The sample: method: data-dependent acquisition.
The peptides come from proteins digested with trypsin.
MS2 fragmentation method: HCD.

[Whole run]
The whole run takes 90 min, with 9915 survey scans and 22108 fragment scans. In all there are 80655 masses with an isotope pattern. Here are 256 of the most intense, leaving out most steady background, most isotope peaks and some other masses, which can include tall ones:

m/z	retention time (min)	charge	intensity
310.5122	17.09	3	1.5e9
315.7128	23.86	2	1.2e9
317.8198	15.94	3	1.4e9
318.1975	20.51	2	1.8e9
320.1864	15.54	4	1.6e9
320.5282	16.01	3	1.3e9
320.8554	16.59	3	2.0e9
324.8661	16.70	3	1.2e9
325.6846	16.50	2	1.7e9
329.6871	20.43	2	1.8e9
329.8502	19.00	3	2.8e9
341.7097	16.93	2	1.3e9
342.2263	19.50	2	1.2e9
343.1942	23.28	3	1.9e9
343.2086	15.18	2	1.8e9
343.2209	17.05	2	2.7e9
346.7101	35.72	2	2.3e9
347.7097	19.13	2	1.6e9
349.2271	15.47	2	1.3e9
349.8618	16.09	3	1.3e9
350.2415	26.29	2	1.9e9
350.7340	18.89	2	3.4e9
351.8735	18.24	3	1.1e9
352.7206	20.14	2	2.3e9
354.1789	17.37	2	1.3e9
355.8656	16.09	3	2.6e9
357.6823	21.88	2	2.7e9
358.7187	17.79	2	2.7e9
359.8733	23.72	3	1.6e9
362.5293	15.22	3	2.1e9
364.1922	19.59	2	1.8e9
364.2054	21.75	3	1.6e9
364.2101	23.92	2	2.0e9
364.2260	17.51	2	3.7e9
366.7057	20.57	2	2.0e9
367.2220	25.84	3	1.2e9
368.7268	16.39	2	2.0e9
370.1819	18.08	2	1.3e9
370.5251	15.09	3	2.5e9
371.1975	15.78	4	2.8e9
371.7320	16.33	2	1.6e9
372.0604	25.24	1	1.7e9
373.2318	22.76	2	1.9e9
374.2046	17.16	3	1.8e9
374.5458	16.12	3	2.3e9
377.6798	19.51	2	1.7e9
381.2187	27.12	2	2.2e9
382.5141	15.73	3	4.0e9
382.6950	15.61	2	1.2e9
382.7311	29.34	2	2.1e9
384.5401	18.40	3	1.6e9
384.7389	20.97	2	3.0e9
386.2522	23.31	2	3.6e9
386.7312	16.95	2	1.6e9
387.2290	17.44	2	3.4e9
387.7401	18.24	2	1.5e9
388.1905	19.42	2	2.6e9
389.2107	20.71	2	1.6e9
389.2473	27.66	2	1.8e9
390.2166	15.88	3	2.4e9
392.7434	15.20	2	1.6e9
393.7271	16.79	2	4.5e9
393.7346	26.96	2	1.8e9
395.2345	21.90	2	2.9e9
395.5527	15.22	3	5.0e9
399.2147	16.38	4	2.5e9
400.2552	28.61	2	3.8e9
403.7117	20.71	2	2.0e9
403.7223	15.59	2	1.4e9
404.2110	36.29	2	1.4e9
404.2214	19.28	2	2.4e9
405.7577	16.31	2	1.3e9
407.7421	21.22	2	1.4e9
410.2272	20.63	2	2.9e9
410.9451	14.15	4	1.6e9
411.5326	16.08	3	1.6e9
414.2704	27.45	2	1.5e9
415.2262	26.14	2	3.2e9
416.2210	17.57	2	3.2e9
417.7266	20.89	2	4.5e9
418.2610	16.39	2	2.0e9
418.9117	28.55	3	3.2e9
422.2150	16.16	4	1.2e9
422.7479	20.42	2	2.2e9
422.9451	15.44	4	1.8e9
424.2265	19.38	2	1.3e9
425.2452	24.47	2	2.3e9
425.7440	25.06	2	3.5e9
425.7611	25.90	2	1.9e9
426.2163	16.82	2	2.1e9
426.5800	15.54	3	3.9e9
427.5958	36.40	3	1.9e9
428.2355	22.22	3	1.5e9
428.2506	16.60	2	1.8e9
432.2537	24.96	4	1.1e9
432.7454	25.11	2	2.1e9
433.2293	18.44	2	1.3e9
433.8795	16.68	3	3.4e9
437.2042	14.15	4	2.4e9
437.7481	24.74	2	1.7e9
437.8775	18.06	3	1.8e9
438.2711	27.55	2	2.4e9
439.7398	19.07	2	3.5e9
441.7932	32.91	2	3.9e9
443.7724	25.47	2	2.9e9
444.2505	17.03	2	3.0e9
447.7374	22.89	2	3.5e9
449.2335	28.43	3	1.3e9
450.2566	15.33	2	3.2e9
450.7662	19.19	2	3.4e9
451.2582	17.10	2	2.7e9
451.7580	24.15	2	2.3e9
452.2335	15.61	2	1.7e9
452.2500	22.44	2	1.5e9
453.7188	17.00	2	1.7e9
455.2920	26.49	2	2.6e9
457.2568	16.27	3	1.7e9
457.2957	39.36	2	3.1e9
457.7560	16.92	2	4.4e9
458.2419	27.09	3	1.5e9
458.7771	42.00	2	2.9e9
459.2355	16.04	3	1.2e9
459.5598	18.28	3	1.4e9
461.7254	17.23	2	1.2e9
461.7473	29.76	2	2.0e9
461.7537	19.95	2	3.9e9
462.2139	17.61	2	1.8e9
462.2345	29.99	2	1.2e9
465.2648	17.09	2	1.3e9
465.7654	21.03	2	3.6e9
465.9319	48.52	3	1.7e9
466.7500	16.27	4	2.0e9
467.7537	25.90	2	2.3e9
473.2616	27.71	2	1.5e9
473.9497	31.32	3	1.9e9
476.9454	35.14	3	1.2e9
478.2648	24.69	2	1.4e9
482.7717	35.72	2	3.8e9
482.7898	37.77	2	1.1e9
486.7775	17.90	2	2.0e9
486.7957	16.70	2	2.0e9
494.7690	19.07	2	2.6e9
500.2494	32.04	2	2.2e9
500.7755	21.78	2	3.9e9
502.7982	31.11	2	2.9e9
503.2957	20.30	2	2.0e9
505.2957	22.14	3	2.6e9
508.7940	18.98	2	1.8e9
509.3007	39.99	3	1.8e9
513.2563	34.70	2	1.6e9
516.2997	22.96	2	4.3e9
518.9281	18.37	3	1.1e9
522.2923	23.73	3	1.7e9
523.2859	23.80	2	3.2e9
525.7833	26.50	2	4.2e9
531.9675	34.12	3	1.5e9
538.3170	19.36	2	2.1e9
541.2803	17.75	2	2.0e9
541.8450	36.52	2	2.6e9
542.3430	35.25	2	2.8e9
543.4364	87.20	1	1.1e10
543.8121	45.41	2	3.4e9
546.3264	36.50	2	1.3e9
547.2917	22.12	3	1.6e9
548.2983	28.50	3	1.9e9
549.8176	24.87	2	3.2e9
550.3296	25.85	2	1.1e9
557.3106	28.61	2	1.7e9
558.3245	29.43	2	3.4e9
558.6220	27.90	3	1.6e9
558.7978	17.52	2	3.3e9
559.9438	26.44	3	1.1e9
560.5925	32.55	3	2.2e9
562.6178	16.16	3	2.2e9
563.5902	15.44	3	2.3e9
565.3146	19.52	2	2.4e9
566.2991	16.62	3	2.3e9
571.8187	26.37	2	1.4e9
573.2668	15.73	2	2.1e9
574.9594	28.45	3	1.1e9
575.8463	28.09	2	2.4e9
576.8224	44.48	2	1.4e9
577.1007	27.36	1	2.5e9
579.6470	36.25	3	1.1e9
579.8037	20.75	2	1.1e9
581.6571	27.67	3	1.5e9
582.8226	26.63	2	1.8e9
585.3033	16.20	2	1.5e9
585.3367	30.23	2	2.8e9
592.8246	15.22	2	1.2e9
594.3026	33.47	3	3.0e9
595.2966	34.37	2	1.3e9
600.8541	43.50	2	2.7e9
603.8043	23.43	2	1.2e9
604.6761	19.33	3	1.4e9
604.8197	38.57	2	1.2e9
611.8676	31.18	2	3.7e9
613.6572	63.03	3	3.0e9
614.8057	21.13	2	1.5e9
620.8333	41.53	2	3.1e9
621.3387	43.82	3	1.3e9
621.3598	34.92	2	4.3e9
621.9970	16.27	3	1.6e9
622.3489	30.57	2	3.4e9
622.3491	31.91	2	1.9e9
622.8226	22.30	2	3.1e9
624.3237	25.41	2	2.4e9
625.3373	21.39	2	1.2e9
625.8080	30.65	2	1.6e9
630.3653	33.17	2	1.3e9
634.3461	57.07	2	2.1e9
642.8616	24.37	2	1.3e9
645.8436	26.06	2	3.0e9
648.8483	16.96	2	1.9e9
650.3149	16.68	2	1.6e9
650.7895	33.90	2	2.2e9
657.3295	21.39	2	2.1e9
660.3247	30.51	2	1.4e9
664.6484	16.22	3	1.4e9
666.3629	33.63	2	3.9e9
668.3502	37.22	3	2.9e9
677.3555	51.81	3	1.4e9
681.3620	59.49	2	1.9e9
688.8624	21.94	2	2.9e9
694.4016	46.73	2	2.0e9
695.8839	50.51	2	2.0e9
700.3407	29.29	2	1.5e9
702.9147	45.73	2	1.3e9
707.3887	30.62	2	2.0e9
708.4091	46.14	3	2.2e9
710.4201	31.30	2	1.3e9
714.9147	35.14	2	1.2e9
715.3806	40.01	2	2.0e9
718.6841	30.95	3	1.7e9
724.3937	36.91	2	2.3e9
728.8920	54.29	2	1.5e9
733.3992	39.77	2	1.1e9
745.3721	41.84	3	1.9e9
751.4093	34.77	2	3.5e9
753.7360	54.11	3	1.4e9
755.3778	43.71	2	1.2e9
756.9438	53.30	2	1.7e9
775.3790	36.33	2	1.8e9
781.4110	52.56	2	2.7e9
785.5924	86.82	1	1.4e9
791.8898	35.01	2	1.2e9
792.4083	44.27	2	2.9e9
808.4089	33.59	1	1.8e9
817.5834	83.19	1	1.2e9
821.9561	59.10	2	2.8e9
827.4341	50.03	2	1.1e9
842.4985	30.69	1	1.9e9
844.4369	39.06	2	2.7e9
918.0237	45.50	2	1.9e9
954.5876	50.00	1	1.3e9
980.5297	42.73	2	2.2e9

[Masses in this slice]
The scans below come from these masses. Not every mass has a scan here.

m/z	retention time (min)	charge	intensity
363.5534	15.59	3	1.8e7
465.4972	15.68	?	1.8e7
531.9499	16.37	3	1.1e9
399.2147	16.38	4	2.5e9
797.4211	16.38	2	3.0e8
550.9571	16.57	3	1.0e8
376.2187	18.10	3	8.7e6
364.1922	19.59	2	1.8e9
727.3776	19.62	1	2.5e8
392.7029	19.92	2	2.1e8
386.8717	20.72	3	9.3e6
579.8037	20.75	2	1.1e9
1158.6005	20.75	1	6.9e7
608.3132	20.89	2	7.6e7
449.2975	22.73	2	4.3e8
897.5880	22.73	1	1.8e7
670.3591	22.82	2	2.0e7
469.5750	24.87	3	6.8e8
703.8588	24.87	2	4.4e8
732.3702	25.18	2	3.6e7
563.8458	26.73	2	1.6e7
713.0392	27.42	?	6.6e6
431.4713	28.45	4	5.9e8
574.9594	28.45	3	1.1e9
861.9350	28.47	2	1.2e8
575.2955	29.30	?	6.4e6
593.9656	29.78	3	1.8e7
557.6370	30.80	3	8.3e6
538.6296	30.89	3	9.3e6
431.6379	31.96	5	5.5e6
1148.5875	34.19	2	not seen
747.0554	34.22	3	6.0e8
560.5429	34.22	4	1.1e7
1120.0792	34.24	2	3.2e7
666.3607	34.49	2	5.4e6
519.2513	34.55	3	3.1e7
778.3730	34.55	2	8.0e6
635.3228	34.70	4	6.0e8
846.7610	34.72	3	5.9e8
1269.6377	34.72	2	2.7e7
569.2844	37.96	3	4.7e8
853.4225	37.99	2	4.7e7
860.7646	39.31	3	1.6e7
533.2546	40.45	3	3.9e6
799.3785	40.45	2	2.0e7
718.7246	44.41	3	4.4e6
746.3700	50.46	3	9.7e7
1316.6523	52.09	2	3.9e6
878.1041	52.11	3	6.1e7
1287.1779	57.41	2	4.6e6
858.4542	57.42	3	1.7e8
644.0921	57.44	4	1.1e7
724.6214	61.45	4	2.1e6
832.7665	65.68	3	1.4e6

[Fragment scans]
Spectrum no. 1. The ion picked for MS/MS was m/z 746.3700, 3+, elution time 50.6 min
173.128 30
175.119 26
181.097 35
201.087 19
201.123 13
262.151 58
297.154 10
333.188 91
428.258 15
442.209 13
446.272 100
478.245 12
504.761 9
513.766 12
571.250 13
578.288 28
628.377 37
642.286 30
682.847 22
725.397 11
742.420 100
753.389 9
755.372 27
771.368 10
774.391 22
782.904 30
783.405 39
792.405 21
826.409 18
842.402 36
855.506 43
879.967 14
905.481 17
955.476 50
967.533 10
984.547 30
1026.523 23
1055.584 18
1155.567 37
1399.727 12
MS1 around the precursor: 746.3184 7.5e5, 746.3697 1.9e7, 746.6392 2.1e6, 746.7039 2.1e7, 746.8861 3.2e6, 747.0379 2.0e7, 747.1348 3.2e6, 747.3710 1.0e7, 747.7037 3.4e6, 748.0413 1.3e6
Possible identities: unknown

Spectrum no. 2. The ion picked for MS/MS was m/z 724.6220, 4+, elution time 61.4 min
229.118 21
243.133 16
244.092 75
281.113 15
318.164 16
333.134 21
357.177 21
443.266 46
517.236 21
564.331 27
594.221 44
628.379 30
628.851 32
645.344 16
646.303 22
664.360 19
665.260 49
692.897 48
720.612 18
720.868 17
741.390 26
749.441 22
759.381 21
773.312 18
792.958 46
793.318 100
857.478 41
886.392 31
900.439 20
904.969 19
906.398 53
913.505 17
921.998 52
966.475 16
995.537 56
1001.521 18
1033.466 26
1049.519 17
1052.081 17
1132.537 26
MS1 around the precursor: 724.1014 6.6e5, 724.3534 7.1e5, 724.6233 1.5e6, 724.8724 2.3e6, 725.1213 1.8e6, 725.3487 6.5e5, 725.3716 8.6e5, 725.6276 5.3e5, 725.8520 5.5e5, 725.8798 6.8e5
Possible identities:
1. M[+15.9949]T[-18.0106]ESFAQLFEESLKEIETRPGSIVR | 0.40
2. M[+15.9949]TE[-18.0106]SFAQLFEESLKEIETRPGSIVR | 0.30
3. M[+15.9949]TES[-18.0106]FAQLFEESLKEIETRPGSIVR | 0.20
Same sequence; the site is what is uncertain.
Identified fragments (best match):
628.379  y6
443.266  y8^2+
564.331  y10^2+
628.851  y11^2+
692.897  y12^2+
749.441  y13^2+
792.958  y14^2+
857.478  y15^2+
921.998  y16^2+
995.537  y17^2+
1052.081  y18^2+
594.221  b5
665.260  b6
793.318  b7
906.398  b8
243.133  int EI

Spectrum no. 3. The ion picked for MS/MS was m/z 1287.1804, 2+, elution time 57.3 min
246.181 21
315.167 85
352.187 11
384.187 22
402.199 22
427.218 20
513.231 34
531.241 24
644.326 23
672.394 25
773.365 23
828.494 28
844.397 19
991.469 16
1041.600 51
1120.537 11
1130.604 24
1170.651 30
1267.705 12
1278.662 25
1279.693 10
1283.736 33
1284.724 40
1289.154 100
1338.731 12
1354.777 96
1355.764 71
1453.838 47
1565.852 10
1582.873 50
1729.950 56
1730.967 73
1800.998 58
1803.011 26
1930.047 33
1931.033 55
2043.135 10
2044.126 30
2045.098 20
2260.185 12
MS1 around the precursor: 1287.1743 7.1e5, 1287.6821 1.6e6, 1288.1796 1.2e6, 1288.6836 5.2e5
Possible identities:
1. SGK[+42.0106]SELEAFEVALENVRPTVEVK | 0.85
Identified fragments:
246.181  y2
672.394  y6
828.494  y7
1041.600  y9
1170.651  y10
1283.736  y11
1354.777  y12
1453.838  y13
1582.873  y14
1729.950  y15
1800.998  y16
1930.047  y17
2043.135  y18
315.167  b3
402.199  b4
531.241  b5
644.326  b6
773.365  b7
844.397  b8
991.469  b9
1565.852  y14-NH3
384.187  b4-H2O
513.231  b5-H2O
1278.662  precursor-NH3^2+
427.218  int PTVE
1730.967  y15 13C

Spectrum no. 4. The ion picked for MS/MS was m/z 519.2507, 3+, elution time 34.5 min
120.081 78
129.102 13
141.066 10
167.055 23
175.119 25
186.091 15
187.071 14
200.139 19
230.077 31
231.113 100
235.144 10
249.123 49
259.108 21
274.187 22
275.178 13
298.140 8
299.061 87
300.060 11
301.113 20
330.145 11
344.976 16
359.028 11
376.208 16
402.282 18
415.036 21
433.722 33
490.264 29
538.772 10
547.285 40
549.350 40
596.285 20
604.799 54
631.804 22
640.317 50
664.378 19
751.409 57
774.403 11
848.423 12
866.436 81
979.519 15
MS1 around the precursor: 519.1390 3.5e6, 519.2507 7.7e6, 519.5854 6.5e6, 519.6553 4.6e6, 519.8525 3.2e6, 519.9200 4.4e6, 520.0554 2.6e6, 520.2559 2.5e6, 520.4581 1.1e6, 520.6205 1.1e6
Possible identities:
1. EFADNLDSDFKVR | 0.99
Identified fragments:
175.119  y1
274.187  y2
402.282  y3
549.350  y4
275.178  y4^2+
664.378  y5
751.409  y6
376.208  y6^2+
866.436  y7
433.722  y7^2+
979.519  y8
490.264  y8^2+
547.285  y9^2+
604.799  y10^2+
640.317  y11^2+
848.423  y7-H2O
538.772  y9-NH3^2+
596.285  y10-NH3^2+
631.804  y11-NH3^2+
259.108  b2-H2O
330.145  b3-H2O
249.123  a2
187.071  int AD
230.077  int DN
301.113  int ADN
120.081  imm. F

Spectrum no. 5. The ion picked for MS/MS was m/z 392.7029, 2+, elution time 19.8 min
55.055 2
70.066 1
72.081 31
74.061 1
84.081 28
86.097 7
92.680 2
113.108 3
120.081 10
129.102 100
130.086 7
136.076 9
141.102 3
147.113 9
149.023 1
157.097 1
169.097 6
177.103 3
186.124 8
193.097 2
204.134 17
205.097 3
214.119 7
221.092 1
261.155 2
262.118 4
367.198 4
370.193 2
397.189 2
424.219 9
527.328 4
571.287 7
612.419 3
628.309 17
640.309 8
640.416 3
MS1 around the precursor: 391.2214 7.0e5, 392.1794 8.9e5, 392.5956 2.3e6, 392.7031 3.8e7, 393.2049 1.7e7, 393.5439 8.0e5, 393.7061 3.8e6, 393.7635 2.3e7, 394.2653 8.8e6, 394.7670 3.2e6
Possible identities:
1. [+57.0215]-VGFGYGK | 0.90
Identified fragments:
147.113  y1
204.134  y2
367.198  y3
424.219  y4
571.287  y5
628.309  y6
157.097  b1
214.119  b2
130.086  y1-NH3
129.102  a1
186.124  a2
177.103  int GF-CO
193.097  int GY-CO
205.097  int GF
221.092  int GY
262.118  int GFG
72.081  imm. V
84.081  imm. K-NH3
120.081  imm. F
136.076  imm. Y

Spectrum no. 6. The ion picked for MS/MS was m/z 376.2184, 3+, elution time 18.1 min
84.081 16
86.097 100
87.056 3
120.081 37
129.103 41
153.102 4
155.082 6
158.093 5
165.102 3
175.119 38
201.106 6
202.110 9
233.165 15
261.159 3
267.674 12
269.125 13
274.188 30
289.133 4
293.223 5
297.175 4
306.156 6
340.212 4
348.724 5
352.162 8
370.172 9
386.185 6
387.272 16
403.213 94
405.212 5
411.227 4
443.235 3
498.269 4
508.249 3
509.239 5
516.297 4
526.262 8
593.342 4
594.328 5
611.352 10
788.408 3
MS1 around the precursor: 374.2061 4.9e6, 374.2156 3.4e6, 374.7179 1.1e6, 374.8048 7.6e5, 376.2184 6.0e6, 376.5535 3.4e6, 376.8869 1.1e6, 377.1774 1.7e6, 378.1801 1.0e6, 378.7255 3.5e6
Possible identities:
1. IKPGNTLPMR | 0.98
Identified fragments:
175.119  y1
306.156  y2
403.213  y3
202.110  y3^2+
516.297  y4
788.408  y7
443.235  y8^2+
611.352  b6
158.093  y1-NH3
289.133  y2-NH3
386.185  y3-NH3
593.342  b6-H2O
594.328  b6-NH3
297.175  b6-H2O^2+
155.082  int PG
269.125  int PGN
370.172  int PGNT
84.081  imm. K-NH3
86.097  imm. L/I
87.056  imm. N

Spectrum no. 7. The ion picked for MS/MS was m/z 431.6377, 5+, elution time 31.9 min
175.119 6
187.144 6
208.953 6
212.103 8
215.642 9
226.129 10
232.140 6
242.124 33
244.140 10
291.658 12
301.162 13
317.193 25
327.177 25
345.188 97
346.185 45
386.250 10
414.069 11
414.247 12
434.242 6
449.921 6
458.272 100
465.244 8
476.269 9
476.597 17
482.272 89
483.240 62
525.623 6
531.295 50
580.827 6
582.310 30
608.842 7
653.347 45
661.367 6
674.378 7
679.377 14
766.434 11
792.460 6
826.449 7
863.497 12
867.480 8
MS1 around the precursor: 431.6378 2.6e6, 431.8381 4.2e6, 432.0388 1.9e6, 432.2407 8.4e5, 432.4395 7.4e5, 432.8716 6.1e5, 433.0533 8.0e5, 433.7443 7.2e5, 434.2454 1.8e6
Possible identities: unidentified

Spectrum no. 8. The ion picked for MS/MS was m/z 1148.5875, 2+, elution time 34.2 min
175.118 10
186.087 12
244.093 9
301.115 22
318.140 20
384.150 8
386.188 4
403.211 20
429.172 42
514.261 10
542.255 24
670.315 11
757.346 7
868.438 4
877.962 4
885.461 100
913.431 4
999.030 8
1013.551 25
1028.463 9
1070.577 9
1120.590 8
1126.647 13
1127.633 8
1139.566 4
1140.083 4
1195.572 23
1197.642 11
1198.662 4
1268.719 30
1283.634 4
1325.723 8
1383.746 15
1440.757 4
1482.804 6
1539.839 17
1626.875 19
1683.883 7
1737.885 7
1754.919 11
Possible identities:
1. [+57.0215]-AGDQIQSGVDAAIKPGNTLPMR | 0.70
Identified fragments:
175.118  y1
403.211  y3
885.461  y8
1013.551  y9
1126.647  y10
1268.719  y12
1383.746  y13
1482.804  y14
1539.839  y15
1626.875  y16
1754.919  y17
877.962  y17^2+
186.087  b2
301.115  b3
429.172  b4
542.255  b5
670.315  b6
757.346  b7
913.431  b9
1028.463  b10
1283.634  b13
386.188  y3-NH3
868.438  y8-NH3
1737.885  y17-NH3
514.261  a5
1139.566  precursor-H2O^2+
1140.083  precursor-NH3^2+
244.093  int DQ

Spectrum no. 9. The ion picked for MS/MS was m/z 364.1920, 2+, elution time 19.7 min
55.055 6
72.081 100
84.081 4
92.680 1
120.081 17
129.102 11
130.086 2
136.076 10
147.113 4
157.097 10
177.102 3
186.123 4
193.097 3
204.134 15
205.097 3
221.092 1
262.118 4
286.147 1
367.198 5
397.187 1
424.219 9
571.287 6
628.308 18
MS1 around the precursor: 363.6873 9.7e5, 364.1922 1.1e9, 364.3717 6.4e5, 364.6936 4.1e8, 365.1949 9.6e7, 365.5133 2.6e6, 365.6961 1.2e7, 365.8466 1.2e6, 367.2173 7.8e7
Relative to scan 5, the neutral mass is about 57.02 Da lighter. The peaks in common include that scan's y1, y2, y3, y4, y5 and y6. Moved by the same mass: that scan's b2 to 157.097.
Possible identities:
1. VGFGYGK | 0.99
Identified fragments:
147.113  y1
204.134  y2
367.198  y3
424.219  y4
571.287  y5
286.147  y5^2+
628.308  y6
157.097  b2
130.086  y1-NH3
186.123  y2-H2O
129.102  a2
177.102  int GF-CO
193.097  int GY-CO
205.097  int GF
221.092  int GY
262.118  int GFG
72.081  imm. V
84.081  imm. K-NH3
120.081  imm. F
136.076  imm. Y

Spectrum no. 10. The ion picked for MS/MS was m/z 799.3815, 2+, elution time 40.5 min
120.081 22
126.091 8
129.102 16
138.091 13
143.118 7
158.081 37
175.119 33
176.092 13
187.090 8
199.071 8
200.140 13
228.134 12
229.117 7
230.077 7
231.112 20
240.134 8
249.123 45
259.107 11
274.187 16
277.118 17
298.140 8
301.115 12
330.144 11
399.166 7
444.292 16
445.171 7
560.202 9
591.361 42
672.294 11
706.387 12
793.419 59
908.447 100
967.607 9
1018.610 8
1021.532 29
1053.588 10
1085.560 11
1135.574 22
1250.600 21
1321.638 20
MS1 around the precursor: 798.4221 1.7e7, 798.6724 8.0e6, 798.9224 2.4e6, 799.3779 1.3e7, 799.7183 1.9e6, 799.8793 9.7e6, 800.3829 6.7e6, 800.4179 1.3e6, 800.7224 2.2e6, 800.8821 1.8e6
Against scan 4, this peptide measures about 42.02 Da heavier. Shared peaks include scan 4's y1 and y2. Moved by the same mass: that scan's y3 to 444.292, y4 to 591.361, y5 to 706.387, y6 to 793.419, y7 to 908.447.
Possible identities:
1. EFADNLDSDFK[+42.0106]VR | 0.90
Identified fragments:
175.119  y1
274.187  y2
444.292  y3
591.361  y4
706.387  y5
793.419  y6
908.447  y7
1021.532  y8
1135.574  y9
1250.600  y10
1321.638  y11
277.118  b2
259.107  b2-H2O
330.144  b3-H2O
445.171  b4-H2O
560.202  b5-NH3
672.294  b6-H2O
249.123  a2
200.140  int NL-CO
228.134  int NL
229.117  int LD
230.077  int DN
301.115  int ADN
120.081  imm. F
126.091  imm. K(ac)-NH3
143.118  imm. K(ac)

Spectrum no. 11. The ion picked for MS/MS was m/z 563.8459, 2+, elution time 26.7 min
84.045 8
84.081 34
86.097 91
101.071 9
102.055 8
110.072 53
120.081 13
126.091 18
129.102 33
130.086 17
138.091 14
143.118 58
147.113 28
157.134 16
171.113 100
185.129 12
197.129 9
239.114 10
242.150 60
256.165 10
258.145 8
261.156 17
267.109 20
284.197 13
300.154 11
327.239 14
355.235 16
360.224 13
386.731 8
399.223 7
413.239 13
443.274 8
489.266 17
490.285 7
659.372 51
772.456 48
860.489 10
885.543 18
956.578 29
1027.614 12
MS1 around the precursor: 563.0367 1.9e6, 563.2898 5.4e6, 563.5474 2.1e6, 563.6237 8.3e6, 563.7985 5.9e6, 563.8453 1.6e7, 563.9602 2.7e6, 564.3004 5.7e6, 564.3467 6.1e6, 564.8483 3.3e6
Possible identities:
1. VAALIK[+42.0106]EVNK | 0.90
Identified fragments:
147.113  y1
261.156  y2
360.224  y3
489.266  y4
659.372  y5
772.456  y6
386.731  y6^2+
885.543  y7
443.274  y7^2+
956.578  y8
1027.614  y9
171.113  b2
242.150  b3
355.235  b4
129.102  y1-H2O
130.086  y1-NH3
143.118  a2
327.239  a4
157.134  int AL-CO
185.129  int AL
256.165  int AAL
284.197  int IK[+42.0106]
300.154  int K[+42.0106]E
399.223  int K[+42.0106]EV
413.239  int IK[+42.0106]E
84.045  imm. E-H2O
84.081  imm. K-NH3
86.097  imm. L/I
102.055  imm. E
126.091  imm. K(ac)-NH3

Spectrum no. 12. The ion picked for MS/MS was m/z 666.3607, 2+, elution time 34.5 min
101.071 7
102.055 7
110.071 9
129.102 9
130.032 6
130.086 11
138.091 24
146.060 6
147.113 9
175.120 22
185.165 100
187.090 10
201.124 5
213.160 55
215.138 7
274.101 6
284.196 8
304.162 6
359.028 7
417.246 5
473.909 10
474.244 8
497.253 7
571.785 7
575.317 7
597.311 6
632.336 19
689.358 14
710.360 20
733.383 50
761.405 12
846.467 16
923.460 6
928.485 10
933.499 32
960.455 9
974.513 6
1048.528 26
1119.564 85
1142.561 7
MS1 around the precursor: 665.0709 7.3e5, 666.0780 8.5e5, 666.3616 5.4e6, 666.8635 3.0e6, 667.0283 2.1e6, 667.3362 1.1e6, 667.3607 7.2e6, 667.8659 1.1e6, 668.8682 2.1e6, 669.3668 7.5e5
Possible identities:
1. LVADSITSQLER | 0.99
Identified fragments:
175.120  y1
304.162  y2
417.246  y3
632.336  y5
733.383  y6
846.467  y7
933.499  y8
1048.528  y9
1119.564  y10
213.160  b2
284.196  b3
185.165  a2
201.124  int SI
215.138  int IT
274.101  int ADS
101.071  imm. Q
102.055  imm. E

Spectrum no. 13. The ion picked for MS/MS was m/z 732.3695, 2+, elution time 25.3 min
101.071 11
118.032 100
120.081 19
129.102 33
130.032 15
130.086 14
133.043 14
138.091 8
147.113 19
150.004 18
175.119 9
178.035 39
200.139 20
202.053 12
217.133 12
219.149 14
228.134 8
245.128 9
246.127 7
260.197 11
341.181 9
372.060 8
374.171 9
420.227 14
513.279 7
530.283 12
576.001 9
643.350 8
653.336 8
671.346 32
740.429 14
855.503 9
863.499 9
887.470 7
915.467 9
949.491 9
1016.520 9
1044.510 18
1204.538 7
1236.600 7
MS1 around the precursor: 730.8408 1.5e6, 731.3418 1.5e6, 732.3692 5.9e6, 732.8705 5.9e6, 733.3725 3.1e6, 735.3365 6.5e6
Possible identities:
1. RAVE[+57.0215]GTPFEC[+57.0215]LK | 0.35
2. [+57.0215]-RAVEGTPFEC[+57.0215]LK | 0.25
Same sequence; the site is what is uncertain.
Identified fragments (best match):
147.113  y1
260.197  y2
420.227  y3
1236.600  y10
513.279  b4
671.346  b6
915.467  b8
1044.510  b9
1204.538  b10
129.102  y1-H2O
130.086  y1-NH3
653.336  b6-H2O
643.350  a6
887.470  a8
1016.520  a9
374.171  int PFE
120.081  imm. F
133.043  imm. C(cam)

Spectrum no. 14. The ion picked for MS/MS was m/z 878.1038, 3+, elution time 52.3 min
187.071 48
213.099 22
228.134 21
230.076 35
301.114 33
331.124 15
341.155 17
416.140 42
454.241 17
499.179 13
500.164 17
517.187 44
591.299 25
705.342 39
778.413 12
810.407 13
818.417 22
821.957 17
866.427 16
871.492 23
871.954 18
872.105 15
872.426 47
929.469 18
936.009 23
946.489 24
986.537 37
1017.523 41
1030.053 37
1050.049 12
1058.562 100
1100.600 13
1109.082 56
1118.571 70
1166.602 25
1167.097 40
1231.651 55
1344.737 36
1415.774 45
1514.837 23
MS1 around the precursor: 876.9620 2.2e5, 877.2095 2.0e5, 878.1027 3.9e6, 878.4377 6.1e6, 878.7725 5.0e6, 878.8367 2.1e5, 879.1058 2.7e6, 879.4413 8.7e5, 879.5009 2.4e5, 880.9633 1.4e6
Possible identities:
1. DANDTGSTEVQVALLTAQINHLQGH | 0.99
Identified fragments:
213.099  y2
341.155  y3
454.241  y4
591.299  y5
705.342  y6
818.417  y7
946.489  y8
1017.523  y9
1118.571  y10
1231.651  y11
1344.737  y12
1415.774  y13
1514.837  y14
821.957  y15^2+
871.492  y16^2+
936.009  y17^2+
986.537  y18^2+
1030.053  y19^2+
1058.562  y20^2+
1109.082  y21^2+
1166.602  y22^2+
187.071  b2
301.114  b3
416.140  b4
517.187  b5
929.469  y8-NH3
1050.049  y20-NH3^2+
499.179  b5-H2O
500.164  b5-NH3
872.105  precursor-H2O^3+
872.426  precursor-NH3^3+
228.134  int VQ
230.076  int ND
331.124  int NDT
1167.097  y22^2+ 13C

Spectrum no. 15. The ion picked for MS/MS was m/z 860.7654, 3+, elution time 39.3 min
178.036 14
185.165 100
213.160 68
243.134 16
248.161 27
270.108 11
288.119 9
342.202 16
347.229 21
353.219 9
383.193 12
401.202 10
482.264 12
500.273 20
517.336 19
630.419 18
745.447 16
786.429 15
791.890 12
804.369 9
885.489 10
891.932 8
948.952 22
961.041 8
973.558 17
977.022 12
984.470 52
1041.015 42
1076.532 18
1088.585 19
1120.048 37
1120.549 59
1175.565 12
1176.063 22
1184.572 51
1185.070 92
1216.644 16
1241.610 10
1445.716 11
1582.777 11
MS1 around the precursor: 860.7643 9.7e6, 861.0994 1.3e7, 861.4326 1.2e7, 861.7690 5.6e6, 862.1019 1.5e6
Possible identities:
1. VLESAIANAEHNDGADIDDLK[+42.0106]VTK | 0.90
Identified fragments:
248.161  y2
347.229  y3
517.336  y4
630.419  y5
745.447  y6
973.558  y8
1088.585  y9
1216.644  y11
1445.716  y13
1582.777  y14
791.890  y14^2+
891.932  y16^2+
948.952  y17^2+
984.470  y18^2+
1041.015  y19^2+
1076.532  y20^2+
1120.048  y21^2+
1184.572  y22^2+
213.160  b2
342.202  b3
500.273  b5
804.369  b16^2+
1175.565  y22-H2O^2+
1176.063  y22-NH3^2+
482.264  b5-H2O
185.165  a2
243.134  int LE
270.108  int ESA-H2O
288.119  int ESA
401.202  int LESA
1120.549  y21^2+ 13C
1185.070  y22^2+ 13C

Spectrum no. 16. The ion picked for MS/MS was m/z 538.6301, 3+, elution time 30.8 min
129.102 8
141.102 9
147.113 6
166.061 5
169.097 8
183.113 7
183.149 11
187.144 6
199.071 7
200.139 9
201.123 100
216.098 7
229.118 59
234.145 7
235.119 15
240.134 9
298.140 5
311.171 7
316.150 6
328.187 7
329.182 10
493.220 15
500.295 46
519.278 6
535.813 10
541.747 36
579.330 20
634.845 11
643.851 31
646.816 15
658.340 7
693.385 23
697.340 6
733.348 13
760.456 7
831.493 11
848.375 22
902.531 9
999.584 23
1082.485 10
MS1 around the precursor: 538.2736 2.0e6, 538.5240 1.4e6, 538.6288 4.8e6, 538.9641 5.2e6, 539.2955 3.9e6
Possible identities:
1. DLVESAPAALKEGVSK | 0.99
Identified fragments:
147.113  y1
234.145  y2
519.278  y5
760.456  y7
831.493  y8
902.531  y9
999.584  y10
500.295  y10^2+
535.813  y11^2+
579.330  y12^2+
643.851  y13^2+
693.385  y14^2+
229.118  b2
328.187  b3
129.102  y1-H2O
634.845  y13-H2O^2+
201.123  a2
141.102  int AP-CO
169.097  int AP
240.134  int APA
298.140  int VES-H2O
311.171  int APAA
316.150  int VES

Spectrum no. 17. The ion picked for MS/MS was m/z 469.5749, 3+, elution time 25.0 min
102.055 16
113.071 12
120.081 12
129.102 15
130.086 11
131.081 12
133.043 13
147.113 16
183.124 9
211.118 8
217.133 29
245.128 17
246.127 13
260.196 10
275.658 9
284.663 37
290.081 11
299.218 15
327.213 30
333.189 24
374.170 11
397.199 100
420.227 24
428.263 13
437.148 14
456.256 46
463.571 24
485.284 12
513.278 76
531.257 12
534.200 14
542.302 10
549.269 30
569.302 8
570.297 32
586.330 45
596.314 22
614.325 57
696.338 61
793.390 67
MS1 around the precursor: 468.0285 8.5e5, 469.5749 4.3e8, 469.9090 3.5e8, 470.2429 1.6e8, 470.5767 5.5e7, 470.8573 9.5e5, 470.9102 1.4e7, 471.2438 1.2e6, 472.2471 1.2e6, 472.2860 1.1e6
Possible identities:
1. RAVEGTPFEC[+57.0215]LK | 0.99
Identified fragments:
147.113  y1
260.196  y2
420.227  y3
549.269  y4
696.338  y5
793.390  y6
397.199  y6^2+
327.213  b3
456.256  b4
513.278  b5
614.325  b6
129.102  y1-H2O
130.086  y1-NH3
531.257  y4-H2O
211.118  b2-NH3
596.314  b6-H2O
299.218  a3
428.263  a4
485.284  a5
586.330  a6
463.571  precursor-H2O^3+
217.133  int PF-CO
245.128  int PF
290.081  int EC[+57.0215]
374.170  int PFE
437.148  int FEC[+57.0215]
534.200  int PFEC[+57.0215]
102.055  imm. E
120.081  imm. F
133.043  imm. C(cam)

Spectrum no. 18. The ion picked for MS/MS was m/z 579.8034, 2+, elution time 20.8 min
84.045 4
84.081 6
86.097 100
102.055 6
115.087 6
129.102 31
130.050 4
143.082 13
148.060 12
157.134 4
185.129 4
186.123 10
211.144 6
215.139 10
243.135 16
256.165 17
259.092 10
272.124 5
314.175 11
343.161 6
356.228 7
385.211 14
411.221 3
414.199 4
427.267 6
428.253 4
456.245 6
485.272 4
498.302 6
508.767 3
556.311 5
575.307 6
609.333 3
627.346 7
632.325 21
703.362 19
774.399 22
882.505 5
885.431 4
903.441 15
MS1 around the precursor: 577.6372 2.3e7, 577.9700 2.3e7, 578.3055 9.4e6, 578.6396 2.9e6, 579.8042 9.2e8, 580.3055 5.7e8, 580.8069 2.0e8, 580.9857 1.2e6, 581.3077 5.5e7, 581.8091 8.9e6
Possible identities:
1. AAIEAAGGKIEE | 0.99
Identified fragments:
148.060  y1
575.307  y5
632.325  y6
703.362  y7
774.399  y8
903.441  y9
508.767  y10^2+
143.082  b2
256.165  b3
385.211  b4
456.245  b5
882.505  b10
130.050  y1-H2O
259.092  y2-H2O
885.431  y9-H2O
115.087  a2
428.253  a5
157.134  int AI-CO
185.129  int AI
186.123  int GK
215.139  int IE-CO
243.135  int IE
272.124  int EAA
356.228  int GGKI
84.045  imm. E-H2O
84.081  imm. K-NH3
86.097  imm. L/I
102.055  imm. E

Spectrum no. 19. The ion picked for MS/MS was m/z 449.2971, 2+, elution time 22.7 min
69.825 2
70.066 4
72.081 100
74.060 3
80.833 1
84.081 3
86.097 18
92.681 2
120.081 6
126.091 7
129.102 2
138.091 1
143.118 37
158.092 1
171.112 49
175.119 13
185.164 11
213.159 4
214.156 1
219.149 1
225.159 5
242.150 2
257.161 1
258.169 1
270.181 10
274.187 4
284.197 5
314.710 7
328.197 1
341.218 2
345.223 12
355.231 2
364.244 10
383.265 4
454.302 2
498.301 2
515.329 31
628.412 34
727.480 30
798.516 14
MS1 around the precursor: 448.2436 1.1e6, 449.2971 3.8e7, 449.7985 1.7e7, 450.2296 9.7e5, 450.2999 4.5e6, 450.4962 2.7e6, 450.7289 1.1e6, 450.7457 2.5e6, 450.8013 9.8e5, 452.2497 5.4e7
Possible identities:
1. VAVIK[+42.0106]AVR | 0.90
Identified fragments:
175.119  y1
274.187  y2
345.223  y3
515.329  y4
258.169  y4^2+
628.412  y5
314.710  y5^2+
727.480  y6
364.244  y6^2+
798.516  y7
171.112  b2
270.181  b3
383.265  b4
158.092  y1-NH3
257.161  y2-NH3
328.197  y3-NH3
498.301  y4-NH3
143.118  a2
185.164  int VI-CO
213.159  int VI
214.156  int K[+42.0106]A-CO
242.150  int K[+42.0106]A
284.197  int IK[+42.0106]
341.218  int K[+42.0106]AV
355.231  int IK[+42.0106]A
454.302  int AVIK[+42.0106]
72.081  imm. V
86.097  imm. L/I
126.091  imm. K(ac)-NH3

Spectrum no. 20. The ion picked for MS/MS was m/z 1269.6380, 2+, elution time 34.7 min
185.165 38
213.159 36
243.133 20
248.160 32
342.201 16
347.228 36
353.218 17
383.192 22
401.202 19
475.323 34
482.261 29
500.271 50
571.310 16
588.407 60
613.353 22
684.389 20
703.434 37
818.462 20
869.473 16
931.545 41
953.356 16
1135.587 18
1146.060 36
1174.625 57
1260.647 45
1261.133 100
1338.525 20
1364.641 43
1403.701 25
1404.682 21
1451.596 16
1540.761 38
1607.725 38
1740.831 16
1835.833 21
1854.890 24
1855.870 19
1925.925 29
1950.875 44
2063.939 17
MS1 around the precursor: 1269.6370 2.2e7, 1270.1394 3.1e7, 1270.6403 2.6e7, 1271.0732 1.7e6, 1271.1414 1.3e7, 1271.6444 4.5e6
Against scan 15, the neutral mass is about 42.01 Da lighter. Shared peaks include scan 15's b2, b3, b5, y2 and y3. Shifted by that mass: scan 15's y4 to 475.323, y5 to 588.407, y6 to 703.434, y8 to 931.545, y11 to 1174.625.
Possible identities:
1. VLESAIANAEHNDGADIDDLKVTK | 0.99
Identified fragments:
248.160  y2
347.228  y3
475.323  y4
588.407  y5
703.434  y6
818.462  y7
931.545  y8
1174.625  y11
1403.701  y13
1540.761  y14
1740.831  y16
1854.890  y17
1925.925  y18
213.159  b2
342.201  b3
500.271  b5
613.353  b6
684.389  b7
869.473  b9
1364.641  b13
1607.725  b16
1835.833  b18
1950.875  b19
2063.939  b20
1146.060  b22^2+
482.261  b5-H2O
185.165  a2
1261.133  precursor-NH3^2+
243.133  int LE
401.202  int LESA

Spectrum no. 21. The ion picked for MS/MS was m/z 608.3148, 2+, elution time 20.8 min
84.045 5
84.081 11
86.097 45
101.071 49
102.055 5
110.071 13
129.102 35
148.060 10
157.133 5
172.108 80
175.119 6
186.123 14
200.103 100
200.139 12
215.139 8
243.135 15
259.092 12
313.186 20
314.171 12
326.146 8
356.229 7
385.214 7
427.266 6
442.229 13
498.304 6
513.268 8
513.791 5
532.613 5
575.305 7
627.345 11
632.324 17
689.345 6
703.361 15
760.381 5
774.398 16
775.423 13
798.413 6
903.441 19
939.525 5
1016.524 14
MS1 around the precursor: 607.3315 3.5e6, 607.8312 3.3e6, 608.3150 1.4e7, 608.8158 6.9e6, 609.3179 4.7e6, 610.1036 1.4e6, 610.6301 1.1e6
Against scan 18, the neutral mass is about 57.02 Da heavier. Recurring here: scan 18's y1, y5, y6, y7, y8 and y9. Shifted by that mass: scan 18's b2 to 200.103, b3 to 313.186, b4 to 442.229, b5 to 513.268, b10 to 939.525.
Possible identities:
1. [+57.0215]-AAIEAAGGKIEE | 0.70
Identified fragments:
148.060  y1
575.305  y5
632.324  y6
703.361  y7
774.398  y8
903.441  y9
1016.524  y10
200.103  b2
313.186  b3
442.229  b4
513.268  b5
939.525  b10
259.092  y2-H2O
101.071  a1
172.108  a2
186.123  int GK
215.139  int IE-CO
243.135  int IE
314.171  int AIE
356.229  int GGKI
84.045  imm. E-H2O
84.081  imm. K-NH3
86.097  imm. L/I
102.055  imm. E

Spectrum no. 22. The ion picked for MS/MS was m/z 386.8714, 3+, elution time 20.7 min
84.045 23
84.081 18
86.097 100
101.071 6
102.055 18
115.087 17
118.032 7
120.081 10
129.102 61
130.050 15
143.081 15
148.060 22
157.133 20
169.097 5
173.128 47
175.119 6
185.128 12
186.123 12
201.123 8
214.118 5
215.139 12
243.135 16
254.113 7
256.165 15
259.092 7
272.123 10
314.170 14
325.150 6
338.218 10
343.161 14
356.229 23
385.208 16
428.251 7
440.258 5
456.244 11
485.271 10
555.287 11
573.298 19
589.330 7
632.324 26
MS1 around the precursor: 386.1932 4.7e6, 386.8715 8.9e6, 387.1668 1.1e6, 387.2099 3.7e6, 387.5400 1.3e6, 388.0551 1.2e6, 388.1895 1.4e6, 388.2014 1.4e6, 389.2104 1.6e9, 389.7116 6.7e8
Same neutral mass as scan 18, in a different charge state and at about the same time. Recurring here: scan 18's b2, b3, b4, b5, y1 and y6.
Possible identities:
1. AAIEAAGGKIEE | 0.99
Identified fragments:
148.060  y1
632.324  y6
143.081  b2
256.165  b3
385.208  b4
456.244  b5
130.050  y1-H2O
259.092  y2-H2O
115.087  a2
428.251  a5
254.113  int EAA-H2O
272.123  int EAA
314.170  int AIE
356.229  int GGKI
84.045  imm. E-H2O
84.081  imm. K-NH3
86.097  imm. L/I
102.055  imm. E

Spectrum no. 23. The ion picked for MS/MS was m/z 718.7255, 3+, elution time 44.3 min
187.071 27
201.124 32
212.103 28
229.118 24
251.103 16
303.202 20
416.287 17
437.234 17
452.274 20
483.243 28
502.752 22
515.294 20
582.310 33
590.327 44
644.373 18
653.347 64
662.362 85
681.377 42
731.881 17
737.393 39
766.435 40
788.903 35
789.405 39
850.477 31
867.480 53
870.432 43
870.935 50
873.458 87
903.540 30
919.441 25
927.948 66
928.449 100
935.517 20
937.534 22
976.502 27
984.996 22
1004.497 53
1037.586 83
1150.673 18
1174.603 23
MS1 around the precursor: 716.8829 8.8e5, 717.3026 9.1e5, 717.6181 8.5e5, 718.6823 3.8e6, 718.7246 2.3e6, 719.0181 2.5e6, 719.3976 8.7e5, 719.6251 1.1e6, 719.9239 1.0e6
Possible identities:
1. [+57.0215]-RSTIFPNMIGLTIAVHNGR | 0.55
Identified fragments:
483.243  y4
582.310  y5
653.347  y6
766.435  y7
867.480  y8
1037.586  y10
1150.673  y11
515.294  b4
662.362  b5
873.458  b7
437.234  b7^2+
1004.497  b8
502.752  b8^2+
1174.603  b10
976.502  a8
212.103  int PN

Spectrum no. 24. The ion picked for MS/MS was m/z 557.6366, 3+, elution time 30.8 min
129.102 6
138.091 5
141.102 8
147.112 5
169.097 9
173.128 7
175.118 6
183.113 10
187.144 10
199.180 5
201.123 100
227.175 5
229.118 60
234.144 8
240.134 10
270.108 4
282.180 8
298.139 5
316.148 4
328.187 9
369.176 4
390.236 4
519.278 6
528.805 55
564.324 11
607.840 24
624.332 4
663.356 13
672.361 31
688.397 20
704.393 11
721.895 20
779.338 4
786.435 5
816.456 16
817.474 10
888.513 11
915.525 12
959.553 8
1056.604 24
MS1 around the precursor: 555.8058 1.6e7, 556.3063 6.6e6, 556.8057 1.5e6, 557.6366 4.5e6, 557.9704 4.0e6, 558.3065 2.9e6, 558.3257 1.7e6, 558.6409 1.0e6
Against scan 16, the neutral mass is about 57.02 Da heavier. Recurring here: that scan's b2, b3, y1, y2 and y5. Shifted by that mass, divided by the ion's charge: that scan's y7 to 817.474, y8 to 888.513, y9 to 959.553, y10 to 1056.604, y10^2+ to 528.805.
Possible identities:
1. DLVESAPAALK[+57.0215]EGVSK | 0.85
Identified fragments:
147.112  y1
234.144  y2
390.236  y4
519.278  y5
704.393  y6
817.474  y7
888.513  y8
959.553  y9
1056.604  y10
528.805  y10^2+
564.324  y11^2+
607.840  y12^2+
672.361  y13^2+
721.895  y14^2+
229.118  b2
328.187  b3
129.102  y1-H2O
663.356  y13-H2O^2+
201.123  a2
141.102  int AP-CO
169.097  int AP
240.134  int APA
298.139  int VES-H2O
316.148  int VES

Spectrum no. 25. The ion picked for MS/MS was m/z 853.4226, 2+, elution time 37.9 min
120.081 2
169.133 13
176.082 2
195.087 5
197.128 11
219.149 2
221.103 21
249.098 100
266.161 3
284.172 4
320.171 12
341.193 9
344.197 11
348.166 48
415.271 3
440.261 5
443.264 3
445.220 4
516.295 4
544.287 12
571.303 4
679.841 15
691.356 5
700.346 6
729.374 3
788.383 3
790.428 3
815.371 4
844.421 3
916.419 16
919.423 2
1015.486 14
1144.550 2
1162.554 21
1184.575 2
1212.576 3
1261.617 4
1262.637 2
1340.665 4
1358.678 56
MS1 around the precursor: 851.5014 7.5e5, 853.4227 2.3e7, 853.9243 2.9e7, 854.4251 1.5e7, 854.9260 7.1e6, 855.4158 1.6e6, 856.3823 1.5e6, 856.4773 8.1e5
Possible identities:
1. [-17.0265]-QHVPVFVTDEMVGHK | 0.99
Identified fragments:
284.172  y2
341.193  y3
440.261  y4
571.303  y5
700.346  y6
815.371  y7
916.419  y8
1015.486  y9
1162.554  y10
1261.617  y11
1358.678  y12
679.841  y12^2+
729.374  y13^2+
249.098  b2
348.166  b3
445.220  b4
544.287  b5
691.356  b6
790.428  b7
266.161  y2-H2O
1144.550  y10-H2O
1340.665  y12-H2O
221.103  a2
320.171  a3
516.295  a5
844.421  precursor-H2O^2+
169.133  int VP-CO
195.087  int GH
197.128  int VP
344.197  int PVF
443.264  int VPVF
120.081  imm. F

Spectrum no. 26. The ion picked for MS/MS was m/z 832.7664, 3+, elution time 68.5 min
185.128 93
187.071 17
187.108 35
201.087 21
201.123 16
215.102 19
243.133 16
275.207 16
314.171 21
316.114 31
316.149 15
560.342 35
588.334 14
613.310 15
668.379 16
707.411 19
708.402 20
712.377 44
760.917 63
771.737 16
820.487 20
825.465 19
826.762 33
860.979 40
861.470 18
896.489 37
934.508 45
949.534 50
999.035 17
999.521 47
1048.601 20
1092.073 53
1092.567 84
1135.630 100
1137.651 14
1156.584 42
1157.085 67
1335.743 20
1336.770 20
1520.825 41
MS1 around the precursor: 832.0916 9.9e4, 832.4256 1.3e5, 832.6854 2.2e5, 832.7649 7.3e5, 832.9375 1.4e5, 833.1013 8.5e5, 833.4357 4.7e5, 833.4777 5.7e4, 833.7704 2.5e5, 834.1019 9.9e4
Possible identities:
1. LAEGEEFTVGQSISVELFADVKK | 0.99
Identified fragments:
275.207  y2
560.342  y5
707.411  y6
820.487  y7
949.534  y8
1048.601  y9
1135.630  y10
1335.743  y12
668.379  y12^2+
1520.825  y14
760.917  y14^2+
860.979  y16^2+
934.508  y17^2+
999.035  y18^2+
1092.073  y20^2+
1156.584  y21^2+
185.128  b2
314.171  b3
826.762  precursor-H2O^3+
187.071  int EG
187.108  int SV
201.087  int AE
201.123  int TV
215.102  int DV
243.133  int EL
316.114  int EGE
316.149  int SVE
1092.567  y20^2+ 13C
1157.085  y21^2+ 13C

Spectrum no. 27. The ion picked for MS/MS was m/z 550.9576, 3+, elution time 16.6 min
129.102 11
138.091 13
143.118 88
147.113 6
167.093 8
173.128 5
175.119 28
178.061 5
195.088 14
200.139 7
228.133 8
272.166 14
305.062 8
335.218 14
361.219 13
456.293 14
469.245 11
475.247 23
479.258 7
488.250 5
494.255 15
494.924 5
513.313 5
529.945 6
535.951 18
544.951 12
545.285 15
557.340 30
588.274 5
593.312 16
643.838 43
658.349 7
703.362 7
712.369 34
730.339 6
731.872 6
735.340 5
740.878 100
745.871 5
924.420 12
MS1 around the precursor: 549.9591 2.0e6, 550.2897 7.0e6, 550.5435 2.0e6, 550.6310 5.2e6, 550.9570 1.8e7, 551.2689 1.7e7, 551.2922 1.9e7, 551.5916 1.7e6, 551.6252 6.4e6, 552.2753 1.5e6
Possible identities:
1. [+57.0215]-IGHTVEREDTPAIR | 0.80
Identified fragments:
175.119  y1
456.293  y4
557.340  y5
479.258  y8^2+
593.312  y10^2+
643.838  y11^2+
712.369  y12^2+
475.247  y12^3+
740.878  y13^2+
494.255  y13^3+
228.133  b2
703.362  y12-H2O^2+
731.872  y13-H2O^2+
143.118  a1
200.139  a2
544.951  precursor-H2O^3+
545.285  precursor-NH3^3+
167.093  int GH-CO
195.088  int GH

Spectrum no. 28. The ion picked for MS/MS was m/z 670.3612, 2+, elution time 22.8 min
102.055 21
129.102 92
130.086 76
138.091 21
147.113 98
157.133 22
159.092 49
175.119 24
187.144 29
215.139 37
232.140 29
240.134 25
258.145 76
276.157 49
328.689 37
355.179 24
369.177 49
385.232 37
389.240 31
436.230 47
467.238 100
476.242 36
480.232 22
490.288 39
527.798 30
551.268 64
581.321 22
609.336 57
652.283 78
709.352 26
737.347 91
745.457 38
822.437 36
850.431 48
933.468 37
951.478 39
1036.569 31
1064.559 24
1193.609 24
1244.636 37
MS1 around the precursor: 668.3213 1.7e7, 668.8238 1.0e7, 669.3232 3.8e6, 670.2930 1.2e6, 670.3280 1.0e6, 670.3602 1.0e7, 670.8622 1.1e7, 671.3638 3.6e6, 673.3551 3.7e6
Possible identities:
1. [+57.0215]-RHEAWITLEK | 0.45
2. RH[+57.0215]EAWITLEK | 0.20
3. RHE[+57.0215]AWITLEK | 0.05
Same sequence; the site is what is uncertain.
Identified fragments (best match):
147.113  y1
276.157  y2
389.240  y3
490.288  y4
480.232  b3
551.268  b4
737.347  b5
369.177  b5^2+
850.431  b6
951.478  b7
476.242  b7^2+
1064.559  b8
1193.609  b9
129.102  y1-H2O
130.086  y1-NH3
258.145  y2-H2O
933.468  b7-H2O
467.238  b7-H2O^2+
709.352  a5
822.437  a6
1036.569  a8
187.144  int IT-CO
215.139  int IT
102.055  imm. E
159.092  imm. W

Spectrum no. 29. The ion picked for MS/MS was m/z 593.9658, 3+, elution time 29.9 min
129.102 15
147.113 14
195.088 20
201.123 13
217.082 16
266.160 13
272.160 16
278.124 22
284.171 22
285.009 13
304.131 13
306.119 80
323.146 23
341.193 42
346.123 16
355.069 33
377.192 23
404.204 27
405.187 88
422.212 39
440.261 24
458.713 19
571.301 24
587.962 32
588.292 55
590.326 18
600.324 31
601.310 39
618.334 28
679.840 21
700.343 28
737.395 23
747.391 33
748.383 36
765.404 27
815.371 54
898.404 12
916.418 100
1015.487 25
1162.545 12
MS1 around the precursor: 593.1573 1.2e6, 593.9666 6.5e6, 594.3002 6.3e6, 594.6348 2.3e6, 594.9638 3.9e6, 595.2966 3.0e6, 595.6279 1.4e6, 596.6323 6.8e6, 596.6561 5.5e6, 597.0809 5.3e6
Against scan 25, the neutral mass is about 74.04 Da heavier. Recurring here: that scan's y4, y5, y6, y7, y8, y9, y10 and y12^2+. Moved by the same mass: scan 25's b2 to 323.146, b3 to 422.212, b5 to 618.334, b6 to 765.404.
Possible identities:
1. QH[+57.0215]VPVFVTDEMVGHK | 0.60
2. [+57.0215]-QHVPVFVTDEMVGHK | 0.15
Same sequence; the site is what is uncertain.
Identified fragments (best match):
147.113  y1
284.171  y2
341.193  y3
440.261  y4
571.301  y5
700.343  y6
815.371  y7
916.418  y8
458.713  y8^2+
1015.487  y9
1162.545  y10
679.840  y12^2+
323.146  b2
422.212  b3
618.334  b5
765.404  b6
129.102  y1-H2O
266.160  y2-H2O
898.404  y8-H2O
306.119  b2-NH3
404.204  b3-H2O
405.187  b3-NH3
600.324  b5-H2O
601.310  b5-NH3
747.391  b6-H2O
748.383  b6-NH3
587.962  precursor-H2O^3+
588.292  precursor-NH3^3+
195.088  int GH
201.123  int VT
217.082  int TD
346.123  int TDE

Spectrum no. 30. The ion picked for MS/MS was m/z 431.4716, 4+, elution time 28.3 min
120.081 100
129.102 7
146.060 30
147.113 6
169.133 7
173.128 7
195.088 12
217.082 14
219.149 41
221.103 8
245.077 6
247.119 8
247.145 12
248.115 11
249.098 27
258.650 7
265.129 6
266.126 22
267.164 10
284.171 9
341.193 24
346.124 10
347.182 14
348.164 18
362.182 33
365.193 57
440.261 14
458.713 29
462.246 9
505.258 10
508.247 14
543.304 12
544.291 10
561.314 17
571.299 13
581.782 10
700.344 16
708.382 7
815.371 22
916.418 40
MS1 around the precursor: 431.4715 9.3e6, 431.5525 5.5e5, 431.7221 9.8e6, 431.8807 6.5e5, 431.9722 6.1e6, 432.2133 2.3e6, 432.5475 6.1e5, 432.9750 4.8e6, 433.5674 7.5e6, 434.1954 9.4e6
Against scan 25, the neutral mass is about 17.03 Da heavier. Recurring here: that scan's y2, y3, y4, y5, y6, y7 and y8. Moved by the same mass: scan 25's b2 to 266.126, b3 to 365.193, b4 to 462.246, b5 to 561.314, b6 to 708.382.
Possible identities:
1. QHVPVFVTDEMVGHK | 0.99
Identified fragments:
147.113  y1
284.171  y2
341.193  y3
440.261  y4
571.299  y5
700.344  y6
815.371  y7
916.418  y8
458.713  y8^2+
508.247  y9^2+
581.782  y10^2+
266.126  b2
365.193  b3
462.246  b4
561.314  b5
708.382  b6
129.102  y1-H2O
248.115  b2-H2O
249.098  b2-NH3
347.182  b3-H2O
348.164  b3-NH3
543.304  b5-H2O
544.291  b5-NH3
195.088  int GH
217.082  int TD
219.149  int VF-CO
245.077  int DE
247.145  int VF
346.124  int TDE
120.081  imm. F

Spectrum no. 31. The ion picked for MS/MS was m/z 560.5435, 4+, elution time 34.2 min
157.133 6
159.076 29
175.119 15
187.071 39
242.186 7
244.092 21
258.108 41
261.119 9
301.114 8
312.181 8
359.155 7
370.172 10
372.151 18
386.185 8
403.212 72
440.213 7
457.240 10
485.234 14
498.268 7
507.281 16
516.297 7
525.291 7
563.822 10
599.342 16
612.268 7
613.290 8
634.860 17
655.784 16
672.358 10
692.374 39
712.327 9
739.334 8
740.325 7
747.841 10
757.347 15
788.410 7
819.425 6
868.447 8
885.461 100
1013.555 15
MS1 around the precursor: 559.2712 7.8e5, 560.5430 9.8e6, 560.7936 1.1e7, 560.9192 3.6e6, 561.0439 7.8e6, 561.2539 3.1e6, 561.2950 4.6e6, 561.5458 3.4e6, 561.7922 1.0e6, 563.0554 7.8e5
Compared with scan 6, the neutral mass is about 1112.51 Da heavier. Shared peaks include scan 6's y1, y3, y4 and y7.
Possible identities:
1. AGDQIQSGVDAAIKPGNTLPMR | 0.99
Identified fragments:
175.119  y1
403.212  y3
516.297  y4
788.410  y7
885.461  y8
1013.555  y9
507.281  y9^2+
563.822  y10^2+
599.342  y11^2+
634.860  y12^2+
692.374  y13^2+
244.092  b3
372.151  b4
485.234  b5
613.290  b6
757.347  b8
386.185  y3-NH3
739.334  b8-H2O
740.325  b8-NH3
457.240  a5
159.076  int DA-CO
187.071  int DA
242.186  int IK
258.108  int DAA
301.114  int GDQ
359.155  int SGVD
370.172  int PGNT

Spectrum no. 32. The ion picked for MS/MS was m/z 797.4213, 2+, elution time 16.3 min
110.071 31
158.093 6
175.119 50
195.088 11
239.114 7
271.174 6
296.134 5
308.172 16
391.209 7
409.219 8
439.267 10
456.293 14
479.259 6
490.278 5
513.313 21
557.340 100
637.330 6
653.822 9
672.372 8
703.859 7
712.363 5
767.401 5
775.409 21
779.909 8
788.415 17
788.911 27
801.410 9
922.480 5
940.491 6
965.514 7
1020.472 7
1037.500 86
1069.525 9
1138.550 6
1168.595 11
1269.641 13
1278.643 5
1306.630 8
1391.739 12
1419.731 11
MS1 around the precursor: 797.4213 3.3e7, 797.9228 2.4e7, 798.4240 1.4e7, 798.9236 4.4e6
Possible identities:
1. IGHTVEREDTPAIR | 0.99
Identified fragments:
175.119  y1
456.293  y4
557.340  y5
672.372  y6
801.410  y7
479.259  y8^2+
712.363  y12^2+
308.172  b3
409.219  b4
637.330  b6
922.480  b8
1037.500  b9
1138.550  b10
1306.630  b12
653.822  b12^2+
1419.731  b13
158.093  y1-NH3
271.174  y2-NH3
439.267  y4-NH3
940.491  y8-NH3
1069.525  y9-NH3
1168.595  y10-NH3
1269.641  y11-NH3
703.859  y12-NH3^2+
391.209  b4-H2O
490.278  b5-H2O
1020.472  b9-NH3
1278.643  a12
788.415  precursor-H2O^2+
788.911  precursor-NH3^2+
195.088  int GH
239.114  int HT
296.134  int GHT
110.071  imm. H

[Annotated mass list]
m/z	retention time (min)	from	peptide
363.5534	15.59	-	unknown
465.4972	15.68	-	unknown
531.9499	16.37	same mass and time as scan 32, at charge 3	IGHTVEREDTPAIR
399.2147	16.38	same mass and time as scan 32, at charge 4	IGHTVEREDTPAIR
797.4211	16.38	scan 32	IGHTVEREDTPAIR
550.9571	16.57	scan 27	[+57.0215]-IGHTVEREDTPAIR (uncertain)
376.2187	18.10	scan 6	IKPGNTLPMR
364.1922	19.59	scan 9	VGFGYGK
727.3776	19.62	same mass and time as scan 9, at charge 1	VGFGYGK
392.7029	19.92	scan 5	[+57.0215]-VGFGYGK
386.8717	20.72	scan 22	AAIEAAGGKIEE
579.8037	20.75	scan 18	AAIEAAGGKIEE
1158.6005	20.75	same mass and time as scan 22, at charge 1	AAIEAAGGKIEE
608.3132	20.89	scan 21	[+57.0215]-AAIEAAGGKIEE (uncertain)
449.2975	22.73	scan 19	VAVIK[+42.0106]AVR
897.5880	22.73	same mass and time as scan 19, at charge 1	VAVIK[+42.0106]AVR
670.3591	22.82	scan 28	[+57.0215]-RHEAWITLEK (only a guess)
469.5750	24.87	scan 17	RAVEGTPFEC[+57.0215]LK
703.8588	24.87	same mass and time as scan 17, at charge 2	RAVEGTPFEC[+57.0215]LK
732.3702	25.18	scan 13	RAVE[+57.0215]GTPFEC[+57.0215]LK (only a guess)
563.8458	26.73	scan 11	VAALIK[+42.0106]EVNK
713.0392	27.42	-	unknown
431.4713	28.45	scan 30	QHVPVFVTDEMVGHK
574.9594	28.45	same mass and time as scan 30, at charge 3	QHVPVFVTDEMVGHK
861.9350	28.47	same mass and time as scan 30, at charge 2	QHVPVFVTDEMVGHK
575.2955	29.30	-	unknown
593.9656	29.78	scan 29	QH[+57.0215]VPVFVTDEMVGHK (uncertain)
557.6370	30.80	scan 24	DLVESAPAALK[+57.0215]EGVSK
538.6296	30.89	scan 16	DLVESAPAALKEGVSK
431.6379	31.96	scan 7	unknown
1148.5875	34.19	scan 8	[+57.0215]-AGDQIQSGVDAAIKPGNTLPMR (uncertain)
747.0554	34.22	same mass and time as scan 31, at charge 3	AGDQIQSGVDAAIKPGNTLPMR
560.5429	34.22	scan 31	AGDQIQSGVDAAIKPGNTLPMR
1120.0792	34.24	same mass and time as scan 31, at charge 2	AGDQIQSGVDAAIKPGNTLPMR
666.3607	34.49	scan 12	LVADSITSQLER
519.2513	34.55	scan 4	EFADNLDSDFKVR
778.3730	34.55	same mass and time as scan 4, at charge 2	EFADNLDSDFKVR
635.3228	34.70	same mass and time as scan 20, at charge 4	VLESAIANAEHNDGADIDDLKVTK
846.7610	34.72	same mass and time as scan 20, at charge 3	VLESAIANAEHNDGADIDDLKVTK
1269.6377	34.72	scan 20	VLESAIANAEHNDGADIDDLKVTK
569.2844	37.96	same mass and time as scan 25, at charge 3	[-17.0265]-QHVPVFVTDEMVGHK
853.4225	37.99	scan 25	[-17.0265]-QHVPVFVTDEMVGHK
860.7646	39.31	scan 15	VLESAIANAEHNDGADIDDLK[+42.0106]VTK
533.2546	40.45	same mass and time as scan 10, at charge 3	EFADNLDSDFK[+42.0106]VR
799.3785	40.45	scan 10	EFADNLDSDFK[+42.0106]VR
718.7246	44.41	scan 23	[+57.0215]-RSTIFPNMIGLTIAVHNGR (uncertain)
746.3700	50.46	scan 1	unknown
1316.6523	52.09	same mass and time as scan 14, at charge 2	DANDTGSTEVQVALLTAQINHLQGH
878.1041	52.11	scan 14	DANDTGSTEVQVALLTAQINHLQGH
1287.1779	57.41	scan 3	SGK[+42.0106]SELEAFEVALENVRPTVEVK
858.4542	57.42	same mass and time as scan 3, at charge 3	SGK[+42.0106]SELEAFEVALENVRPTVEVK
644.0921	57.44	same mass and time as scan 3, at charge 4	SGK[+42.0106]SELEAFEVALENVRPTVEVK
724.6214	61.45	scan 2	M[+15.9949]T[-18.0106]ESFAQLFEESLKEIETRPGSIVR (site uncertain)
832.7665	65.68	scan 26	LAEGEEFTVGQSISVELFADVKK